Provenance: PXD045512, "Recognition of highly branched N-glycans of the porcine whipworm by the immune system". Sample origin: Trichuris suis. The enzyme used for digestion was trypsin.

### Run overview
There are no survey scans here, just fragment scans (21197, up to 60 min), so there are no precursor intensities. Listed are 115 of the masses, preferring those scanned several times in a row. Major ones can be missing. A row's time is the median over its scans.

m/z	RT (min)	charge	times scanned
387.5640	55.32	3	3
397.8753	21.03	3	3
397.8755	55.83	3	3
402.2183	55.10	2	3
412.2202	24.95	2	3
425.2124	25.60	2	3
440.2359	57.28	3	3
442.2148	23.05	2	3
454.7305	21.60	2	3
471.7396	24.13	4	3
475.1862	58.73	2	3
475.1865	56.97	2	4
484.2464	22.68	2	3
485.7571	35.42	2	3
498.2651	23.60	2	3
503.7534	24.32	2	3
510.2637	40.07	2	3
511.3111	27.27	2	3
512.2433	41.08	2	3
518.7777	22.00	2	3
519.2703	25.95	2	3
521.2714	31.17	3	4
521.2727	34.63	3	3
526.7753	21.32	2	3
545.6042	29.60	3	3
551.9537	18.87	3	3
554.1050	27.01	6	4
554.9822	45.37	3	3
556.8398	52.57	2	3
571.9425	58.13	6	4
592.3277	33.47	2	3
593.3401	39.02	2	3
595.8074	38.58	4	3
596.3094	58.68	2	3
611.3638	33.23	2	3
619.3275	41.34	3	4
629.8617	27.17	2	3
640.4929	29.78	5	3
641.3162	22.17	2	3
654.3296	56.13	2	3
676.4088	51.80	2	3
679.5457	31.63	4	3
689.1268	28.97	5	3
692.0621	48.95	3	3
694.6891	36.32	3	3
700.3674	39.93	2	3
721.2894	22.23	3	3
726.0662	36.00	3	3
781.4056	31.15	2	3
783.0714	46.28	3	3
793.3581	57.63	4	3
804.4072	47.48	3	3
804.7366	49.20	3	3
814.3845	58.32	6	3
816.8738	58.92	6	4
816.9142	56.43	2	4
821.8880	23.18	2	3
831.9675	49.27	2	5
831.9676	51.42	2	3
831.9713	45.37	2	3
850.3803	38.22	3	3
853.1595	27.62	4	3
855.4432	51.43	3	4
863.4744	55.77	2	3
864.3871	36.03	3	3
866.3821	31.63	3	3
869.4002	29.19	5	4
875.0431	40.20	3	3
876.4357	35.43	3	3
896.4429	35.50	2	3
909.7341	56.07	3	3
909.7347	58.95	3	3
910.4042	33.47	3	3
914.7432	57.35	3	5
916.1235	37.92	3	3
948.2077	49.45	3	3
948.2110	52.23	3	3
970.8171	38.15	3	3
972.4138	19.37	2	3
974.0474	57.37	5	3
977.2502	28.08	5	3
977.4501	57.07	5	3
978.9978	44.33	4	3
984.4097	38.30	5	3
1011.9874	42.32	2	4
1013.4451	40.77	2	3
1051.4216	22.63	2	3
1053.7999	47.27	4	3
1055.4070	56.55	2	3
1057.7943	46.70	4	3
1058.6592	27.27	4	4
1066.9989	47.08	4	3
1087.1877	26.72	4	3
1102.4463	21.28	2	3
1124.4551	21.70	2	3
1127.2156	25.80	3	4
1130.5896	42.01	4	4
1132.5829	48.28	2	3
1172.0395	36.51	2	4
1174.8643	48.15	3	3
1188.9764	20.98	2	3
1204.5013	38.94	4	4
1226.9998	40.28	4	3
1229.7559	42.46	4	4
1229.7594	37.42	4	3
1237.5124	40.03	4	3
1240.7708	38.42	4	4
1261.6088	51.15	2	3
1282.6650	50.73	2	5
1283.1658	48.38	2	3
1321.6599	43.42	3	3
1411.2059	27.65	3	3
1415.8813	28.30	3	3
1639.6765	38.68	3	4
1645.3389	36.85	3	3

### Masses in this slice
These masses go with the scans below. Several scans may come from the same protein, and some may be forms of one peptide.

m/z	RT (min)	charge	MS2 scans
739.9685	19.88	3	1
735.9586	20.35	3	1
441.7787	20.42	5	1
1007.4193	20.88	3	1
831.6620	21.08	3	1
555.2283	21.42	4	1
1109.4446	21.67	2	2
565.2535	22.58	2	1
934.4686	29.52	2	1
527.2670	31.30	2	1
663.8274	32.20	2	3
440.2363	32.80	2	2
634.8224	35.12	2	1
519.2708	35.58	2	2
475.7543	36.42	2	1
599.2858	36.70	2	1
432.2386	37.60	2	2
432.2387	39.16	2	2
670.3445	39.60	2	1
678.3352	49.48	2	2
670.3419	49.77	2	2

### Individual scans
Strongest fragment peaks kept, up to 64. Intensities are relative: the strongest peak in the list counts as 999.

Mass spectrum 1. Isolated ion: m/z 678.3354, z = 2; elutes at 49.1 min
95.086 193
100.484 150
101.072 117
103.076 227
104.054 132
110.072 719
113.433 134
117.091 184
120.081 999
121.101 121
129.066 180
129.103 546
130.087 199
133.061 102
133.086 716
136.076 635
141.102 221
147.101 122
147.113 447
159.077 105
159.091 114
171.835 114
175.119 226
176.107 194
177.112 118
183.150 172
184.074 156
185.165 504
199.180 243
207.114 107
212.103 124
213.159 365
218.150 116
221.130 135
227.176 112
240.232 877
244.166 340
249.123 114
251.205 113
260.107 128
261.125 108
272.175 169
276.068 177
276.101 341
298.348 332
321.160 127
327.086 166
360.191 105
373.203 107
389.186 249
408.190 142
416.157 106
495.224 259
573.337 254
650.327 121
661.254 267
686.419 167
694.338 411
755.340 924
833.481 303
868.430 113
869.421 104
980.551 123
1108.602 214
Putative peptide: VLM[Oxidation]QLPYSSC[Propionamide]K [75%]
Protein: Uncharacterized protein (M514_10152, A0A085N0C9), if the peptide is right
Annotated peaks: y1 147.113; y2 321.160; y3 408.190; y4 495.224; y6 755.340; y7 868.430; b2 213.159; b3 360.191; y1-H2O 129.103; y1-NH3 130.087; a2 185.165; internal-LM[Oxidation]Q 389.186; immonium Q 101.072; immonium M 104.054; immonium Y 136.076

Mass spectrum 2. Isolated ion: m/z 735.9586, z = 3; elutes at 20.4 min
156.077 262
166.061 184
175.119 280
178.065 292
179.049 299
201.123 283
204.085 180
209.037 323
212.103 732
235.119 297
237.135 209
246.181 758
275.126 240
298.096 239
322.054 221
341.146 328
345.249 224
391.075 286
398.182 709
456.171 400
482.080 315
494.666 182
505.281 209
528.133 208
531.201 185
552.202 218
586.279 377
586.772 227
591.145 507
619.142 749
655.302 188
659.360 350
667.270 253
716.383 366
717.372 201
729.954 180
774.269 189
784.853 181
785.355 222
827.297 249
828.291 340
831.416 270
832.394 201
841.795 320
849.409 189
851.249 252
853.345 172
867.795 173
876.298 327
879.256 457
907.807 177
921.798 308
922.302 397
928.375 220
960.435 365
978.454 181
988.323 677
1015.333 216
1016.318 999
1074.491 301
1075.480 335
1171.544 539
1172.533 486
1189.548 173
Putative peptide: C[Carbamidomethyl]C[Carbamidomethyl]C[Carbamidomethyl]HPYHPNEDGTAC[Carbamidomethyl]VVK selected as M+2 [55%] / C[Carbamidomethyl]C[Carbamidomethyl]C[Carbamidomethyl]HPYHPN[Deamidated]EDGTAC[Carbamidomethyl]VVK selected as M+1 [15%]
A deamidated peptide is hard to tell from a heavier isotope of the unmodified one.
Protein: Uncharacterized protein (M514_10152, A0A085N0C9), if the peptide is right
Annotated peaks, taking the likeliest candidate: y2 246.181; y3 345.249; y4 505.281; y8 849.409; y9 978.454; y11 1189.548; b7 1015.333; y6-H2O 659.360; y7-H2O 716.383; y8-NH3 832.394; y9-H2O 960.435; y10-H2O 1074.491; y10-NH3 1075.480; y11-H2O 1171.544; y11-NH3 1172.533; y11-H2O²⁺ 586.279; y11-NH3²⁺ 586.772; y12-NH3²⁺ 655.302; y14-H2O²⁺ 784.853; y14-NH3²⁺ 785.355; b14-NH3²⁺ 841.795; b15-NH3²⁺ 921.798; internal-PNE 341.146; internal-HPY 398.182; internal-PNED 456.171; b15-NH3²⁺+i 922.302

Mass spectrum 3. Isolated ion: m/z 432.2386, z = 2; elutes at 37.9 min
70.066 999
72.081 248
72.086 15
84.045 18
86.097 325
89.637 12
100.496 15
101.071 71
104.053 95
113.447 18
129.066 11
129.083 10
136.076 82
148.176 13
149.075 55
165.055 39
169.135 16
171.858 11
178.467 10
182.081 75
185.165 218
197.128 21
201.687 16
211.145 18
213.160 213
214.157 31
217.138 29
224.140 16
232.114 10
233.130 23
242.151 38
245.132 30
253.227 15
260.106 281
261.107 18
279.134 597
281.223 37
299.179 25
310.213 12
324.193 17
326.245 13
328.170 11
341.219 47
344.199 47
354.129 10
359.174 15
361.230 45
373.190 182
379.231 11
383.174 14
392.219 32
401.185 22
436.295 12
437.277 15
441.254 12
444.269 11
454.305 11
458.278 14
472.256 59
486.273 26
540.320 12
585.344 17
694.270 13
Putative peptide: VLMQLPY [90%]
Protein: Uncharacterized protein (M514_10152, A0A085N0C9)
Annotated peaks: y1 182.081; y2 279.134; y3 392.219; b2 213.160; b3 344.199; b4 472.256; b5 585.344; a2 185.165; internal-LP 211.145; internal-LM-CO 217.138; internal-MQ-CO 232.114; internal-QL 242.151; internal-LM 245.132; internal-MQ 260.106; internal-LMQ 373.190; internal-LMQL 486.273; immonium P 70.066; immonium V 72.081; immonium Q-NH3 84.045; immonium L/I 86.097; immonium Q 101.071; immonium M 104.053; immonium Y 136.076

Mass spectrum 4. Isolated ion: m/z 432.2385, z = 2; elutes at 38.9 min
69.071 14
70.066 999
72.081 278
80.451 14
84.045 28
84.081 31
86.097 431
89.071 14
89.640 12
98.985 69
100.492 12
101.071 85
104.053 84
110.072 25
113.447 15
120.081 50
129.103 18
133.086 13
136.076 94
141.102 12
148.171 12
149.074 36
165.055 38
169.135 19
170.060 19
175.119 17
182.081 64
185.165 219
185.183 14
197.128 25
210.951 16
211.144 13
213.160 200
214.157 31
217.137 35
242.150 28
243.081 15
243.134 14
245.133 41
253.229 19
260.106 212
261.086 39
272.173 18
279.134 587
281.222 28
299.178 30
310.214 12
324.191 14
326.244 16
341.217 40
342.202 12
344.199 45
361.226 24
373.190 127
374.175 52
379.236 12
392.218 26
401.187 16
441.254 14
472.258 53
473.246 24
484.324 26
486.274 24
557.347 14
Same precursor as scan 3. Shared peaks include that scan's b2, b3, b4, y1, y2 and y3.
Putative peptide: VLMQLPY [85%]
Protein: Uncharacterized protein (M514_10152, A0A085N0C9)
Annotated peaks: y1 182.081; y2 279.134; y3 392.218; b2 213.160; b3 344.199; b4 472.258; a2 185.165; internal-LP 211.144; internal-QL-CO 214.157; internal-LM-CO 217.137; internal-QL 242.150; internal-LM 245.133; internal-MQ 260.106; internal-LMQ 373.190; internal-LMQL 486.274; immonium P 70.066; immonium V 72.081; immonium Q-NH3 84.045; immonium L/I 86.097; immonium Q 101.071; immonium M 104.053; immonium Y 136.076

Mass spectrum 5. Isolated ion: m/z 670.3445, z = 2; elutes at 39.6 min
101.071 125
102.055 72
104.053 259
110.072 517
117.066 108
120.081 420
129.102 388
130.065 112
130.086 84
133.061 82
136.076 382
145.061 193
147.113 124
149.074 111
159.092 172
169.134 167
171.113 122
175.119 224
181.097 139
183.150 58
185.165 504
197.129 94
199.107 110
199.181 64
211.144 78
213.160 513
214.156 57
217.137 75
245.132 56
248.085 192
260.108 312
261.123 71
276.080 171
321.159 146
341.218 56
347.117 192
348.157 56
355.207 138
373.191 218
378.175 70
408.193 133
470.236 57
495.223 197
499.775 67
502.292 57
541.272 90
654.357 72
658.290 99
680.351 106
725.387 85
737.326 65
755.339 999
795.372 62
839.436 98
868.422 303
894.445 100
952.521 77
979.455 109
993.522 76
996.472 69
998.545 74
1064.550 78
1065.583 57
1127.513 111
Relative to scan 3, this peptide measures about 476.21 Da heavier. Recurring here: that scan's b2. Shifted by that mass: scan 3's y1 to 658.290 (y5 here), y2 to 755.339 (y6 here), y3 to 868.422 (y7 here).
Putative peptide: VLMQLPYSSC[Propionamide]K [90%]
Protein: Uncharacterized protein (M514_10152, A0A085N0C9)
Annotated peaks: y1 147.113; y2 321.159; y3 408.193; y4 495.223; y5 658.290; y6 755.339; y6²⁺ 378.175; y7 868.422; y8 996.472; y9 1127.513; b2 213.160; y1-H2O 129.102; y1-NH3 130.086; y6-H2O 737.326; y8-NH3 979.455; a2 185.165; internal-LP-CO 183.150; internal-LP 211.144; internal-LM-CO 217.137; internal-LM 245.132; internal-MQ 260.108; internal-PY 261.123; internal-PYS 348.157; internal-LMQ 373.191; immonium Q 101.071; immonium M 104.053; immonium Y 136.076

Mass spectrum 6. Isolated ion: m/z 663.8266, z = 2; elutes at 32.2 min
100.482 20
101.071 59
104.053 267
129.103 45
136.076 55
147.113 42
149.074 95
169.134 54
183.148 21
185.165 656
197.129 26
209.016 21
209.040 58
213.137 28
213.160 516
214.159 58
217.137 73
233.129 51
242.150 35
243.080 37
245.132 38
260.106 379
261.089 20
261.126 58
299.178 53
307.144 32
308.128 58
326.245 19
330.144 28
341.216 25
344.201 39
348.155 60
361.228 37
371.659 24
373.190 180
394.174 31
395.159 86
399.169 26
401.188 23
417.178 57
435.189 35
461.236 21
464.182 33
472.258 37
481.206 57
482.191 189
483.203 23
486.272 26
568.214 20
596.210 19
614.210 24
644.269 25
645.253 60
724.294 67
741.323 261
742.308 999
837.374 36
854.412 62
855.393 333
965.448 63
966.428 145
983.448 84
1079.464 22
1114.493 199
Putative peptide: unidentified

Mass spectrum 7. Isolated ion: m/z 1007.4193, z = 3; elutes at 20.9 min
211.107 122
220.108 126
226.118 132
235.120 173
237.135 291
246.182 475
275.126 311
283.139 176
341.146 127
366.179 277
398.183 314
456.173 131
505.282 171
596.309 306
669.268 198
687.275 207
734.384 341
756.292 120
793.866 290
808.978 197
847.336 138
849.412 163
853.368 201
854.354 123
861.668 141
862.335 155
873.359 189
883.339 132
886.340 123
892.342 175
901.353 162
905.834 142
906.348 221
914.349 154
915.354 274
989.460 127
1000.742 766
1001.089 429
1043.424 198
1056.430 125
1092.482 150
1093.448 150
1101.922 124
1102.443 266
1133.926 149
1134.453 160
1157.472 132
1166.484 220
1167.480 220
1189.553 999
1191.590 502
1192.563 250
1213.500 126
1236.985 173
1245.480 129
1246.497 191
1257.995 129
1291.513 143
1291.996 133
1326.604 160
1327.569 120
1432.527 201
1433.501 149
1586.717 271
Putative peptide: EVGDKC[Carbamidomethyl]KC[Carbamidomethyl]C[Carbamidomethyl]C[Carbamidomethyl]HPYHPNEDGTAC[Carbamidomethyl]VVK [90%]
Protein: Uncharacterized protein (M514_10152, A0A085N0C9)
Annotated peaks: y2 246.182; y4 505.282; y7 734.384; y8 849.412; y10 1092.482; y11 1189.553; y12 1326.604; y14 1586.717; y14²⁺ 793.866; y18²⁺ 1102.443; y19²⁺ 1166.484; y20²⁺ 1246.497; y18-H2O²⁺ 1093.448; y19-H2O²⁺ 1157.472; b2-H2O 211.107; internal-PNE 341.146; internal-HPY 398.183; internal-PNED 456.173

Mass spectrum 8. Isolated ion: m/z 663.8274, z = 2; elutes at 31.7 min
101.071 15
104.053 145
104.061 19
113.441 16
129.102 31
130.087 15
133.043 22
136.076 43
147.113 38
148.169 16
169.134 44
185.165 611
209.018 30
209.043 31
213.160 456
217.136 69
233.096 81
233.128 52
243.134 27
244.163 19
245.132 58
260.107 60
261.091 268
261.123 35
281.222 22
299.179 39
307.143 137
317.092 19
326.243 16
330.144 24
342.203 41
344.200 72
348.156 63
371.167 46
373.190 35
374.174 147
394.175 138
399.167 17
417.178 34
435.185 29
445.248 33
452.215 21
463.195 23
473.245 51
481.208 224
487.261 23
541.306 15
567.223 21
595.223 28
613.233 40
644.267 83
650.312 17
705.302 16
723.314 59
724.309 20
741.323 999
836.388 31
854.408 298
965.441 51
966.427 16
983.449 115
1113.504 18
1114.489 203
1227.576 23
Relative to scan 5, this peptide measures about 13.03 Da lighter. Recurring here: that scan's b2 and y1. Moved by the same mass: that scan's y8 to 983.449, y9 to 1114.489.
Putative peptide: VLMQ[Deamidated]LPYSSC[Carbamidomethyl]K [99%]
Protein: Uncharacterized protein (M514_10152, A0A085N0C9)
Annotated peaks: y1 147.113; y2 307.143; y3 394.175; y4 481.208; y5 644.267; y6 741.323; y6²⁺ 371.167; y7 854.408; y8 983.449; y9 1114.489; y10 1227.576; b2 213.160; b3 344.200; b4 473.245; y1-H2O 129.102; y1-NH3 130.087; y4-H2O 463.195; y6-H2O 723.314; y8-H2O 965.441; y8-NH3 966.427; a2 185.165; a4 445.248; internal-LM-CO 217.136; internal-MQ[Deamidated]-CO 233.096; internal-PY-CO 233.128; internal-Q[Deamidated]L 243.134; internal-LM 245.132; internal-MQ[Deamidated] 261.091; internal-PY 261.123; internal-PYS-H2O 330.144; internal-PYS 348.156; internal-LMQ[Deamidated] 374.174; internal-PYSS 435.185; internal-LMQ[Deamidated]L 487.261; immonium M 104.053; immonium C(cam) 133.043; immonium Y 136.076

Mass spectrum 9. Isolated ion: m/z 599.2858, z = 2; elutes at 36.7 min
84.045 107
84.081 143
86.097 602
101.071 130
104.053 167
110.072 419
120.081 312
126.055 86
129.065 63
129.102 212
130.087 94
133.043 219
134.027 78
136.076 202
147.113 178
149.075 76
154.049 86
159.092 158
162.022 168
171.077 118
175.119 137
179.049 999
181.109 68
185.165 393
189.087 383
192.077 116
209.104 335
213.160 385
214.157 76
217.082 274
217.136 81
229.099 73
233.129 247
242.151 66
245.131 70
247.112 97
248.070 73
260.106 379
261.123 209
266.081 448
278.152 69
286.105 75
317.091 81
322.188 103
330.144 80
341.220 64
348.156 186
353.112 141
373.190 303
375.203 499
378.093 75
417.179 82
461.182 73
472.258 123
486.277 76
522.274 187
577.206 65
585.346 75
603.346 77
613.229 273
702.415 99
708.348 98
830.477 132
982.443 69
Against scan 3, the neutral mass is about 334.09 Da heavier. Recurring here: scan 3's b2, b4 and b5. Moved by the same mass: scan 3's y2 to 613.229 (y5 here).
Putative peptide: VLMQLPYSSC[Carbamidomethyl] [99%]
Protein: Uncharacterized protein (M514_10152, A0A085N0C9)
Annotated peaks: y1 179.049; y2 266.081; y3 353.112; y5 613.229; b2 213.160; b4 472.258; b5 585.346; y2-H2O 248.070; a2 185.165; internal-PYS-H2O 330.144; internal-PYS 348.156; internal-LMQ 373.190; internal-LMQL 486.277; immonium Q-NH3 84.045; immonium L/I 86.097; immonium Q 101.071; immonium M 104.053; immonium C(cam) 133.043; immonium Y 136.076

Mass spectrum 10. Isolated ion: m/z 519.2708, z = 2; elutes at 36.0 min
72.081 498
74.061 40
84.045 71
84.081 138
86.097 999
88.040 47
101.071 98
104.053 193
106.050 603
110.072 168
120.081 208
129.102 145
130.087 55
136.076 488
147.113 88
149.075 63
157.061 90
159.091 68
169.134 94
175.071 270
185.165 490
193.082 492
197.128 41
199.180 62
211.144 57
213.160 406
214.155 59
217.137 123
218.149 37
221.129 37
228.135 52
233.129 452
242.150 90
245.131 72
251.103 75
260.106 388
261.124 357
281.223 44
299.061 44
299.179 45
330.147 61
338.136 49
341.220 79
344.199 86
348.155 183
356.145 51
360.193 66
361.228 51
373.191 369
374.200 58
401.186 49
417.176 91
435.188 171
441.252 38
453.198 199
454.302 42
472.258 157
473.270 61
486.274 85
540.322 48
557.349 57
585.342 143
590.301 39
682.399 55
Against scan 9, this peptide measures about 160.03 Da lighter. Recurring here: scan 9's b2, b4 and b5. Shifted by that mass: scan 9's y2 to 106.050 (y1 here), y3 to 193.082 (y2 here), y5 to 453.198 (y4 here).
Putative peptide: VLMQLPYSS [99%]
Protein: Uncharacterized protein (M514_10152, A0A085N0C9)
Annotated peaks: y1 106.050; y2 193.082; y3 356.145; y4 453.198; b2 213.160; b3 344.199; b4 472.258; b5 585.342; b6 682.399; y1-H2O 88.040; y2-H2O 175.071; y3-H2O 338.136; y4-H2O 435.188; a2 185.165; a5 557.349; internal-LP 211.144; internal-QL-CO 214.155; internal-LM-CO 217.137; internal-PY-CO 233.129; internal-QL 242.150; internal-LM 245.131; internal-YS 251.103; internal-MQ 260.106; internal-PY 261.124; internal-PYS-H2O 330.147; internal-PYS 348.155; internal-LMQ 373.191; internal-LMQL 486.274; immonium V 72.081; immonium Q-NH3 84.045; immonium L/I 86.097; immonium Q 101.071; immonium M 104.053; immonium Y 136.076

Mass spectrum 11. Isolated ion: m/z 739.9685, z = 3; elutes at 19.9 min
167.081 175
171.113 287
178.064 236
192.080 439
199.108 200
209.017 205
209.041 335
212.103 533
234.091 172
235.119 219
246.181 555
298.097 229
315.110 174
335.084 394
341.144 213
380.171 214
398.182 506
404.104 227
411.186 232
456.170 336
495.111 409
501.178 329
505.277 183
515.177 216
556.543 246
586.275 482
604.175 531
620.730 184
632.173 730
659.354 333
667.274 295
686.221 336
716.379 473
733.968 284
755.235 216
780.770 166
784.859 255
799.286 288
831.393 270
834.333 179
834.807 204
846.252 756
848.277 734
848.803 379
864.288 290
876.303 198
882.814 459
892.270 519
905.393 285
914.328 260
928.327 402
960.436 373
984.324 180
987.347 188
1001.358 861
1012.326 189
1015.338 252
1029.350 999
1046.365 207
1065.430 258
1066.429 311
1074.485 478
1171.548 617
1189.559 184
Putative peptide: C[Propionamide]C[Carbamidomethyl]C[Carbamidomethyl]HPYHPNEDGTAC[Carbamidomethyl]VVK [40%]
Protein: Uncharacterized protein (M514_10152, A0A085N0C9), if the peptide is right
Annotated peaks: y2 246.181; y4 505.277; y11 1189.559; b2 335.084; b3 495.111; b4 632.173; b7 1029.350; b7²⁺ 515.177; b9²⁺ 620.730; y6-H2O 659.354; y7-H2O 716.379; y8-H2O 831.393; y9-H2O 960.436; y10-H2O 1074.485; y11-H2O 1171.548; y11-H2O²⁺ 586.275; y14-H2O²⁺ 784.859; b14-NH3²⁺ 848.803; b15-H2O²⁺ 928.327; a4 604.175; a7 1001.358; p-H2O³⁺ 733.968; internal-PNE 341.144; internal-HPY 398.182; internal-PNED 456.170

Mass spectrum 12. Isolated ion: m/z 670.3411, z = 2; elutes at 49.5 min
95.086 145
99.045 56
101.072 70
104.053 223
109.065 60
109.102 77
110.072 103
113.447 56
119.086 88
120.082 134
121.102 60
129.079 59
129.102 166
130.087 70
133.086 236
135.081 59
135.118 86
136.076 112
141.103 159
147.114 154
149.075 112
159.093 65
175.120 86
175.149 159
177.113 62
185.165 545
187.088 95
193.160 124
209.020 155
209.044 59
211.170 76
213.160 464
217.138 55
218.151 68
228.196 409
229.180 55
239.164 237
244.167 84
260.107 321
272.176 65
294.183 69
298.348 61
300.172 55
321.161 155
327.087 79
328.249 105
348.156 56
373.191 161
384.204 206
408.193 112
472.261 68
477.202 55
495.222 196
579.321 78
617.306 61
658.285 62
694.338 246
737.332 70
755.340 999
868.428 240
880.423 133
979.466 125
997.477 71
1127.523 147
Same precursor as scan 5, but 10 min later. Recurring here: that scan's y1, y2, y3, y4, y5, y6, y7 and y9.
Putative peptide: VLMQLPYSSC[Propionamide]K [75%]
Protein: Uncharacterized protein (M514_10152, A0A085N0C9), if the peptide is right
Annotated peaks: y1 147.114; y2 321.161; y3 408.193; y4 495.222; y5 658.285; y6 755.340; y7 868.428; y9 1127.523; b2 213.160; b4 472.261; y1-H2O 129.102; y1-NH3 130.087; y6-H2O 737.332; y8-NH3 979.466; a2 185.165; internal-MQ 260.107; internal-PYS 348.156; internal-LMQ 373.191; immonium Q 101.072; immonium M 104.053; immonium Y 136.076

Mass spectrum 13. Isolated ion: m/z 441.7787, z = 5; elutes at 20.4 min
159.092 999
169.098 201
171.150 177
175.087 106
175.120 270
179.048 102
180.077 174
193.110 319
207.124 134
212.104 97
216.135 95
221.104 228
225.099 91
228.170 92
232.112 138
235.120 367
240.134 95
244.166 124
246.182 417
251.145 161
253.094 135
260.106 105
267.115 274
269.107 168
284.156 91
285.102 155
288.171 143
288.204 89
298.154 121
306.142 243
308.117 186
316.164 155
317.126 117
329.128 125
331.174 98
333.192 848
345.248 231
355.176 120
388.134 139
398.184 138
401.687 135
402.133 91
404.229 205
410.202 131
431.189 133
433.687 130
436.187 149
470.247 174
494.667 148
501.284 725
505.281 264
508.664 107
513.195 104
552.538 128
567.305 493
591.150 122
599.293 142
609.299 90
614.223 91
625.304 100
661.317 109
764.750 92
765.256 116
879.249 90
Putative peptide: C[Carbamidomethyl]C[Carbamidomethyl]C[Carbamidomethyl]HPYHPN[Deamidated]EDGTAC[Carbamidomethyl]VVK [50%]
Protein: Uncharacterized protein (M514_10152, A0A085N0C9), if the peptide is right
Annotated peaks: y2 246.182; y3 345.248; y4 505.281; b12²⁺ 764.750; y2-H2O 228.170; b12²⁺+i 765.256

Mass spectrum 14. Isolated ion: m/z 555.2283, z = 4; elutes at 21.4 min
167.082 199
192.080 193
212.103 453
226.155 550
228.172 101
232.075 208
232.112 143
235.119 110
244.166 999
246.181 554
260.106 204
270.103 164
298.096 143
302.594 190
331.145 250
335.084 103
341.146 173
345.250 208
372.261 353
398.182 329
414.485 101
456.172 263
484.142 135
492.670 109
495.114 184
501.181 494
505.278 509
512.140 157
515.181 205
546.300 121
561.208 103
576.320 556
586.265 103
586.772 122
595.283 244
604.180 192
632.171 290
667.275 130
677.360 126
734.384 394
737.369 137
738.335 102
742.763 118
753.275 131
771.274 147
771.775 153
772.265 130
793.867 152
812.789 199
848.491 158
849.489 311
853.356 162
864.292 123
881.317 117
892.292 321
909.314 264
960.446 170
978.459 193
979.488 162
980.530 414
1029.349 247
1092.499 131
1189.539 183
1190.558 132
Compared with scan 7, the neutral mass is about 802.35 Da lighter. Recurring here: scan 7's y2, y4, y7, y10, y11 and y14²⁺.
Putative peptide: C[Propionamide]C[Carbamidomethyl]C[Carbamidomethyl]HPYHPNEDGTAC[Carbamidomethyl]VVK [90%]
Protein: Uncharacterized protein (M514_10152, A0A085N0C9)
Annotated peaks: y2 246.181; y3 345.250; y4 505.278; y5 576.320; y6 677.360; y7 734.384; y9 978.459; y10 1092.499; y11 1189.539; y11²⁺ 595.283; y14²⁺ 793.867; b2 335.084; b3 495.114; b4 632.171; b6 892.292; b7 1029.349; b7²⁺ 515.181; b11²⁺ 742.763; b12²⁺ 771.274; y2-H2O 228.172; y9-H2O 960.446; y11-H2O²⁺ 586.265; y11-NH3²⁺ 586.772; b13-H2O²⁺ 812.789; a4 604.180; a6 864.292; internal-AC[Carbamidomethyl]V 331.145; internal-PNE 341.146; internal-HPY 398.182; internal-PNED 456.172; b12²⁺+i 771.775

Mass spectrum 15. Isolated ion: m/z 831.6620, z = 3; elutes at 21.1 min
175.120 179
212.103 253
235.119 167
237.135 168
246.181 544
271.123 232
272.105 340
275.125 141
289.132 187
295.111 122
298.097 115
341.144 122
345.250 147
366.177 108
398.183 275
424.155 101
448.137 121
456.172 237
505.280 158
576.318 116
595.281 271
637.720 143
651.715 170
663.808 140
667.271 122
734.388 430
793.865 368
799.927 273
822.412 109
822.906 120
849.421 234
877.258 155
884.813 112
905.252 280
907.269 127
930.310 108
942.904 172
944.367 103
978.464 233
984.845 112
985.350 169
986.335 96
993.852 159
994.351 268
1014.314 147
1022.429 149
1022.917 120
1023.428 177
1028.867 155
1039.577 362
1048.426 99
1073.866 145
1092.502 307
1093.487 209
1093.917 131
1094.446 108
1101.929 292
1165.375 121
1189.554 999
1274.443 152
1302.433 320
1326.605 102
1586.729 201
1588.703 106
Putative peptide: unassigned

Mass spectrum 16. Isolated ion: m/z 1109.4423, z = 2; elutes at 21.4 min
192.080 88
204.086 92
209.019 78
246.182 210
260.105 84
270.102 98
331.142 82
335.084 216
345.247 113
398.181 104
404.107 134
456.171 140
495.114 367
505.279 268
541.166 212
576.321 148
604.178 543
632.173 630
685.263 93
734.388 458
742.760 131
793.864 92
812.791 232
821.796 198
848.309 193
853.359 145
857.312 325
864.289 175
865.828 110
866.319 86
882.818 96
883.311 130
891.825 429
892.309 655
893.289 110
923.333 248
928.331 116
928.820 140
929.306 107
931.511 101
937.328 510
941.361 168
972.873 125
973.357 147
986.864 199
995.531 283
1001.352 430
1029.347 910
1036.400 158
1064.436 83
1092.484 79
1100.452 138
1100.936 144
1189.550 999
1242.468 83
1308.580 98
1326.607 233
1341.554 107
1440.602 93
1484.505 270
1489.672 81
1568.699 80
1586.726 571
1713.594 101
Same neutral mass as scan 14, in a different charge state and at about the same time. Shared peaks include that scan's b11²⁺, y2, y3, y4, y5, y7, y11 and y14²⁺.
Putative peptide: C[Propionamide]C[Carbamidomethyl]C[Carbamidomethyl]HPYHPNEDGTAC[Carbamidomethyl]VVK [90%]
Protein: Uncharacterized protein (M514_10152, A0A085N0C9)
Annotated peaks: y2 246.182; y3 345.247; y4 505.279; y5 576.321; y7 734.388; y11 1189.550; y12 1326.607; y13 1489.672; y14 1586.726; y14²⁺ 793.864; b2 335.084; b3 495.114; b4 632.173; b7 1029.347; b11 1484.505; b11²⁺ 742.760; b13²⁺ 821.796; b14²⁺ 857.312; b15²⁺ 937.328; b16²⁺ 986.864; b17²⁺ 1036.400; b13-H2O²⁺ 812.791; b14-H2O²⁺ 848.309; b15-H2O²⁺ 928.331; b15-NH3²⁺ 928.820; a4 604.178; a7 1001.352; p-H2O²⁺ 1100.452; p-NH3²⁺ 1100.936; internal-C[Carbamidomethyl]V 260.105; internal-AC[Carbamidomethyl]V 331.142; internal-HPY 398.181; internal-PNED 456.171

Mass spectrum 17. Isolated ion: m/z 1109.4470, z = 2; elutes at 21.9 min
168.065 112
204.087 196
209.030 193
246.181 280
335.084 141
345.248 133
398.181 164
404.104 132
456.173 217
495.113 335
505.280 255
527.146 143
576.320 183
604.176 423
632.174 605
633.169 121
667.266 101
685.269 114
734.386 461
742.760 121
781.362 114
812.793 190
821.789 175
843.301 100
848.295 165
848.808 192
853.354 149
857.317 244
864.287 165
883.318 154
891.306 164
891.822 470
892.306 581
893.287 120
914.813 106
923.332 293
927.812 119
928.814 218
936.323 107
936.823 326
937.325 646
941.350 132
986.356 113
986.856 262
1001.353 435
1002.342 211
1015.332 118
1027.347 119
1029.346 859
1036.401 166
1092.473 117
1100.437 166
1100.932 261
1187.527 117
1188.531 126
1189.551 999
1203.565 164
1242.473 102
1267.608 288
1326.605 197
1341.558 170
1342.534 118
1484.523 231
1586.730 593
The same neutral mass as scan 14, at another charge. Shared peaks include scan 14's b7, b11²⁺, y2, y3, y4, y5, y7 and y11.
Putative peptide: C[Propionamide]C[Carbamidomethyl]C[Carbamidomethyl]HPYHPNEDGTAC[Carbamidomethyl]VVK [90%]
Protein: Uncharacterized protein (M514_10152, A0A085N0C9)
Annotated peaks: y2 246.181; y3 345.248; y4 505.280; y5 576.320; y7 734.386; y11 1189.551; y12 1326.605; y14 1586.730; b2 335.084; b3 495.113; b4 632.174; b6 892.306; b7 1029.346; b11 1484.523; b11²⁺ 742.760; b13²⁺ 821.789; b14²⁺ 857.317; b15²⁺ 937.325; b16²⁺ 986.856; b17²⁺ 1036.401; b13-H2O²⁺ 812.793; b14-H2O²⁺ 848.295; b14-NH3²⁺ 848.808; b15-NH3²⁺ 928.814; a4 604.176; a7 1001.353; p-H2O²⁺ 1100.437; p-NH3²⁺ 1100.932; internal-HPY 398.181; internal-PNED 456.173

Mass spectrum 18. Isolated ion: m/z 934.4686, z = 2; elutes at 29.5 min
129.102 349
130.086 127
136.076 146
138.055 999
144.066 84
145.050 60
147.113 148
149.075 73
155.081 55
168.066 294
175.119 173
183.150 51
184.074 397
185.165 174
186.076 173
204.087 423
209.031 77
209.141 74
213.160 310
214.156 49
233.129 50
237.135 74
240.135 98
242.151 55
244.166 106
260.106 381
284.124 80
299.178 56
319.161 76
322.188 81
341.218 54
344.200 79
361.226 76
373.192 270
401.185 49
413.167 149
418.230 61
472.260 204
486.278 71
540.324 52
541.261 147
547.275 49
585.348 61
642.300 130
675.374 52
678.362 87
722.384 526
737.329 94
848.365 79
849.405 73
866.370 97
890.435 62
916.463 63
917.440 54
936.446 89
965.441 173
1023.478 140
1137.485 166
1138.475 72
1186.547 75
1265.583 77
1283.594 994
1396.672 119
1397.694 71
Compared with scan 5, the neutral mass is about 528.25 Da heavier. The peaks in common include scan 5's b2 and y1. Moved by the same mass, divided by the ion's charge: scan 5's y3 to 936.446 (y8 here), y4 to 1023.478 (y9 here), y5 to 1186.547 (y10 here), y6 to 1283.594 (y11 here), y6²⁺ to 642.300 (y11²⁺ here).
Putative peptide: VLMQLPYSSC[Propionamide]KEVGDK [75%]
Protein: Uncharacterized protein (M514_10152, A0A085N0C9), if the peptide is right
Annotated peaks: y1 147.113; y3 319.161; y4 418.230; y5 547.275; y6 675.374; y8 936.446; y9 1023.478; y10 1186.547; y11 1283.594; y11²⁺ 642.300; y12 1396.672; b2 213.160; b3 344.200; b4 472.260; b5 585.348; y1-H2O 129.102; y1-NH3 130.086; y11-H2O 1265.583; a2 185.165; internal-LMQ 373.192; internal-LMQL 486.278; internal-PYSSC[Propionamide]K 737.329; immonium Y 136.076

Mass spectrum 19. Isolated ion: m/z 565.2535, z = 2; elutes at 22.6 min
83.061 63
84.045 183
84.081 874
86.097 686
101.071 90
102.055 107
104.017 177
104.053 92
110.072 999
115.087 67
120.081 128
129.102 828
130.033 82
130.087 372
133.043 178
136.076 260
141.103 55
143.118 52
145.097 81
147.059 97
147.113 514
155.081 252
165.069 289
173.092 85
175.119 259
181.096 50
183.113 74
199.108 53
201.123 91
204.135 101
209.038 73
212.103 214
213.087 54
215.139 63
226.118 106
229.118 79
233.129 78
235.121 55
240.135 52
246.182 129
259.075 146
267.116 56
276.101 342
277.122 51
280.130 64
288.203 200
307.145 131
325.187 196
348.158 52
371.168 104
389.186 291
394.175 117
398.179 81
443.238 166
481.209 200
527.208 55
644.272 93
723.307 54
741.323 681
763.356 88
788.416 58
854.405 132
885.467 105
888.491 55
Relative to scan 8, the neutral mass is about 197.15 Da lighter. Recurring here: that scan's y1, y2, y3, y4, y5, y6, y6²⁺ and y7. Moved by the same mass: that scan's b4 to 276.101 (b2 here).
Putative peptide: M[Oxidation]QLPYSSC[Carbamidomethyl]K [99%]
Protein: Uncharacterized protein (M514_10152, A0A085N0C9)
Annotated peaks: y1 147.113; y2 307.145; y3 394.175; y4 481.209; y5 644.272; y6 741.323; y6²⁺ 371.168; y7 854.405; b2 276.101; b3 389.186; y1-H2O 129.102; y1-NH3 130.087; y6-H2O 723.307; b2-CH4SO 212.103; b2-NH3 259.075; b3-CH4SO 325.187; internal-PYS 348.158; immonium Q-NH3 84.045; immonium K-NH3 84.081; immonium L/I 86.097; immonium Q 101.071; immonium M 104.053; immonium C(cam) 133.043; immonium Y 136.076

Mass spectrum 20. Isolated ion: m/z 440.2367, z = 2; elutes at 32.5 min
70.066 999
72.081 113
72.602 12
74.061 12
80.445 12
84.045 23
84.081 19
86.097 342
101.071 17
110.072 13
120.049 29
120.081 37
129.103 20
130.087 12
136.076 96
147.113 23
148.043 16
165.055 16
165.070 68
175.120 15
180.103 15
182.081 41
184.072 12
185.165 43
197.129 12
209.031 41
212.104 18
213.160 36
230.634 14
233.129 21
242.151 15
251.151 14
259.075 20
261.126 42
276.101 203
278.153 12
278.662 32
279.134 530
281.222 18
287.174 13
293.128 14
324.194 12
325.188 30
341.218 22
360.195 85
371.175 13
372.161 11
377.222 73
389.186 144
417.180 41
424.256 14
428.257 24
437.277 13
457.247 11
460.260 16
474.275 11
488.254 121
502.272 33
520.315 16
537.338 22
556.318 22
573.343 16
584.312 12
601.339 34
Against scan 3, this peptide measures about 16.00 Da heavier. Recurring here: scan 3's b2, y1 and y2. Shifted by that mass: that scan's b3 to 360.195, b4 to 488.254, b5 to 601.339.
Putative peptide: VLM[Oxidation]QLPY [98%]
Protein: Uncharacterized protein (M514_10152, A0A085N0C9)
Annotated peaks: y1 182.081; y2 279.134; b2 213.160; b3 360.195; b4 488.254; b5 601.339; b4-CH4SO 424.256; b5-CH4SO 537.338; b5-NH3 584.312; a2 185.165; a4 460.260; a5 573.343; internal-QL 242.151; internal-LM[Oxidation] 261.126; internal-M[Oxidation]Q 276.101; internal-LM[Oxidation]Q 389.186; internal-LM[Oxidation]QL 502.272; immonium P 70.066; immonium V 72.081; immonium Q-NH3 84.045; immonium L/I 86.097; immonium Q 101.071; immonium Y 136.076

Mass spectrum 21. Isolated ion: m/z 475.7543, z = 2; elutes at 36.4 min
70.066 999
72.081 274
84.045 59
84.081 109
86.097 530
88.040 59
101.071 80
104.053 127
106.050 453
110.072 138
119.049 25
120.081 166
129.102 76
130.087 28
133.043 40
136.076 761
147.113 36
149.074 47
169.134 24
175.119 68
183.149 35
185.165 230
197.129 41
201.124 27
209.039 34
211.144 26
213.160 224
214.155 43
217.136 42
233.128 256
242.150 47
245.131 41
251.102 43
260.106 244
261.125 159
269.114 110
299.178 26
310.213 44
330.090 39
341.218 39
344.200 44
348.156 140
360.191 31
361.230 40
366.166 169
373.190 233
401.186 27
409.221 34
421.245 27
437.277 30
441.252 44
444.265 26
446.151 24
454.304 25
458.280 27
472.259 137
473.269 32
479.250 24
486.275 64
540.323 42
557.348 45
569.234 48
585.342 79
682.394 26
Against scan 3, this peptide measures about 87.03 Da heavier. Shared peaks include scan 3's b2, b3, b4 and b5. Moved by the same mass: that scan's y1 to 269.114 (y2 here), y2 to 366.166 (y3 here), y3 to 479.250 (y4 here).
Putative peptide: VLMQLPYS [99%]
Protein: Uncharacterized protein (M514_10152, A0A085N0C9)
Annotated peaks: y1 106.050; y2 269.114; y3 366.166; y4 479.250; b2 213.160; b3 344.200; b4 472.259; b5 585.342; b6 682.394; y1-H2O 88.040; y2-H2O 251.102; y3-H2O 348.156; a2 185.165; a4 444.265; a5 557.348; internal-LP-CO 183.149; internal-LP 211.144; internal-QL-CO 214.155; internal-LM-CO 217.136; internal-PY-CO 233.128; internal-QL 242.150; internal-LM 245.131; internal-MQ 260.106; internal-PY 261.125; internal-LMQ 373.190; internal-LMQL 486.275; immonium P 70.066; immonium V 72.081; immonium Q-NH3 84.045; immonium L/I 86.097; immonium Q 101.071; immonium M 104.053; immonium Y 136.076

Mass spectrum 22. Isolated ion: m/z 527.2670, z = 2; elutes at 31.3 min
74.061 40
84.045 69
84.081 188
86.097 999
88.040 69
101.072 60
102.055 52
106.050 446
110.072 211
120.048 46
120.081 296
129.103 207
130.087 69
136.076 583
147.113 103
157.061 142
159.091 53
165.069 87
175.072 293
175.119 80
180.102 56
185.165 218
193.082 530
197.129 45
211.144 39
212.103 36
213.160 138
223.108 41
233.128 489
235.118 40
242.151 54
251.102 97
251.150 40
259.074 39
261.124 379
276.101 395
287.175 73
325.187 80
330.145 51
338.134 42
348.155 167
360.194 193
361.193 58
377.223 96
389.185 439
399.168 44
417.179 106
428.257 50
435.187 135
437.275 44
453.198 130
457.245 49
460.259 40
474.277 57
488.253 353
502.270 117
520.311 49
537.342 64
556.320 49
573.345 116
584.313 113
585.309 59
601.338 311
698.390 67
Relative to scan 10, the neutral mass is about 15.99 Da heavier. The peaks in common include that scan's b2, y1, y2 and y4. Shifted by that mass: scan 10's b3 to 360.194, b4 to 488.253, b5 to 601.338, b6 to 698.390.
Putative peptide: VLM[Oxidation]QLPYSS [99%]
Protein: Uncharacterized protein (M514_10152, A0A085N0C9)
Annotated peaks: y1 106.050; y2 193.082; y4 453.198; b2 213.160; b3 360.194; b4 488.253; b5 601.338; b6 698.390; y1-H2O 88.040; y2-H2O 175.072; y3-H2O 338.134; y4-H2O 435.187; b5-CH4SO 537.342; b5-NH3 584.313; a2 185.165; a4 460.259; a5 573.345; internal-LP 211.144; internal-YS-CO 223.108; internal-QL 242.151; internal-YS 251.102; internal-LM[Oxidation] 261.124; internal-M[Oxidation]Q 276.101; internal-PYS-H2O 330.145; internal-PYS 348.155; internal-LM[Oxidation]Q 389.185; internal-LM[Oxidation]QL 502.270; immonium Q-NH3 84.045; immonium L/I 86.097; immonium Q 101.072; immonium Y 136.076

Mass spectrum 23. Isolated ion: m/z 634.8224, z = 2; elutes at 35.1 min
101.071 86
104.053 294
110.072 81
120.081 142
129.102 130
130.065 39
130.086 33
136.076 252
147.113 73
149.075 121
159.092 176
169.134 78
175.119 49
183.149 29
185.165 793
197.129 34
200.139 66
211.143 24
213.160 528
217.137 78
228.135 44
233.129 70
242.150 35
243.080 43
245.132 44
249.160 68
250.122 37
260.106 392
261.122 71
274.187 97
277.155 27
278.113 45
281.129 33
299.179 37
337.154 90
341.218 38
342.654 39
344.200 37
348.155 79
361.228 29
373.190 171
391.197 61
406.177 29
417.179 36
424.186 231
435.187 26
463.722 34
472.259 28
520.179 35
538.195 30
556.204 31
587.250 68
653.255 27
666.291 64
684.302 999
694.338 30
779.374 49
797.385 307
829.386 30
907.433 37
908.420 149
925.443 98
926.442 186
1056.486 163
Relative to scan 8, this peptide measures about 58.01 Da lighter. Shared peaks include that scan's b2, b3 and y1. Shifted by that mass: scan 8's y8 to 925.443, y9 to 1056.486.
Putative peptide: VLMQLPYSSCK [99%]
Protein: Uncharacterized protein (M514_10152, A0A085N0C9)
Annotated peaks: y1 147.113; y2 250.122; y3 337.154; y4 424.186; y5 587.250; y6 684.302; y6²⁺ 342.654; y7 797.385; y8 925.443; y9 1056.486; b2 213.160; b3 344.200; b4 472.259; y1-H2O 129.102; y1-NH3 130.086; y4-H2O 406.177; y6-H2O 666.291; y7-H2O 779.374; y8-H2O 907.433; y8-NH3 908.420; a2 185.165; internal-LP-CO 183.149; internal-LP 211.143; internal-LM-CO 217.137; internal-PY-CO 233.129; internal-QL 242.150; internal-LM 245.132; internal-MQ 260.106; internal-PY 261.122; internal-PYS 348.155; internal-LMQ 373.190; internal-PYSS 435.187; internal-PYSSC 538.195; immonium Q 101.071; immonium M 104.053; immonium Y 136.076

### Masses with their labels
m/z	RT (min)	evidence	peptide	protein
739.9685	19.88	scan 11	C[Propionamide]C[Carbamidomethyl]C[Carbamidomethyl]HPYHPNEDGTAC[Carbamidomethyl]VVK (only a guess)	Uncharacterized protein (A0A085N0C9), if the peptide is right
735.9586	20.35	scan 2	C[Carbamidomethyl]C[Carbamidomethyl]C[Carbamidomethyl]HPYHPNEDGTAC[Carbamidomethyl]VVK selected as M+2 (uncertain)	Uncharacterized protein (A0A085N0C9), if the peptide is right
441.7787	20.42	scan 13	C[Carbamidomethyl]C[Carbamidomethyl]C[Carbamidomethyl]HPYHPN[Deamidated]EDGTAC[Carbamidomethyl]VVK (only a guess)	Uncharacterized protein (A0A085N0C9), if the peptide is right
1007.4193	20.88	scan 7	EVGDKC[Carbamidomethyl]KC[Carbamidomethyl]C[Carbamidomethyl]C[Carbamidomethyl]HPYHPNEDGTAC[Carbamidomethyl]VVK	Uncharacterized protein (A0A085N0C9)
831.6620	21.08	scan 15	unknown	-
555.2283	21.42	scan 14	C[Propionamide]C[Carbamidomethyl]C[Carbamidomethyl]HPYHPNEDGTAC[Carbamidomethyl]VVK	Uncharacterized protein (A0A085N0C9)
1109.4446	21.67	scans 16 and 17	C[Propionamide]C[Carbamidomethyl]C[Carbamidomethyl]HPYHPNEDGTAC[Carbamidomethyl]VVK	Uncharacterized protein (A0A085N0C9)
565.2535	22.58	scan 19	M[Oxidation]QLPYSSC[Carbamidomethyl]K	Uncharacterized protein (A0A085N0C9)
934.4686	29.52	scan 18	VLMQLPYSSC[Propionamide]KEVGDK (uncertain)	Uncharacterized protein (A0A085N0C9), if the peptide is right
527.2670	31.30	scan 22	VLM[Oxidation]QLPYSS	Uncharacterized protein (A0A085N0C9)
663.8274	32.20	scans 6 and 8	VLMQ[Deamidated]LPYSSC[Carbamidomethyl]K	Uncharacterized protein (A0A085N0C9)
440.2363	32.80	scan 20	VLM[Oxidation]QLPY	Uncharacterized protein (A0A085N0C9)
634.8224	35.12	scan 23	VLMQLPYSSCK	Uncharacterized protein (A0A085N0C9)
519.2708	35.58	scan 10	VLMQLPYSS	Uncharacterized protein (A0A085N0C9)
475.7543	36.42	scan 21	VLMQLPYS	Uncharacterized protein (A0A085N0C9)
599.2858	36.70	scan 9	VLMQLPYSSC[Carbamidomethyl]	Uncharacterized protein (A0A085N0C9)
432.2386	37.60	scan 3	VLMQLPY	Uncharacterized protein (A0A085N0C9)
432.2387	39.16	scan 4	VLMQLPY	Uncharacterized protein (A0A085N0C9)
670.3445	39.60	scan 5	VLMQLPYSSC[Propionamide]K	Uncharacterized protein (A0A085N0C9)
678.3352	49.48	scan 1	VLM[Oxidation]QLPYSSC[Propionamide]K (uncertain)	Uncharacterized protein (A0A085N0C9), if the peptide is right
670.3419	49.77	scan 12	VLMQLPYSSC[Propionamide]K (uncertain)	Uncharacterized protein (A0A085N0C9), if the peptide is right

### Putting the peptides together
- Scans 3, 4, 5, 7, 8, 9, 10, 14, 16, 17, 19, 20, 21, 22 and 23: 8 peptides of Uncharacterized protein (M514_10152, A0A085N0C9). These scans cover residues 329-364 of its 408 residues. Scans 1, 2, 11, 12, 13 and 18 may belong here too.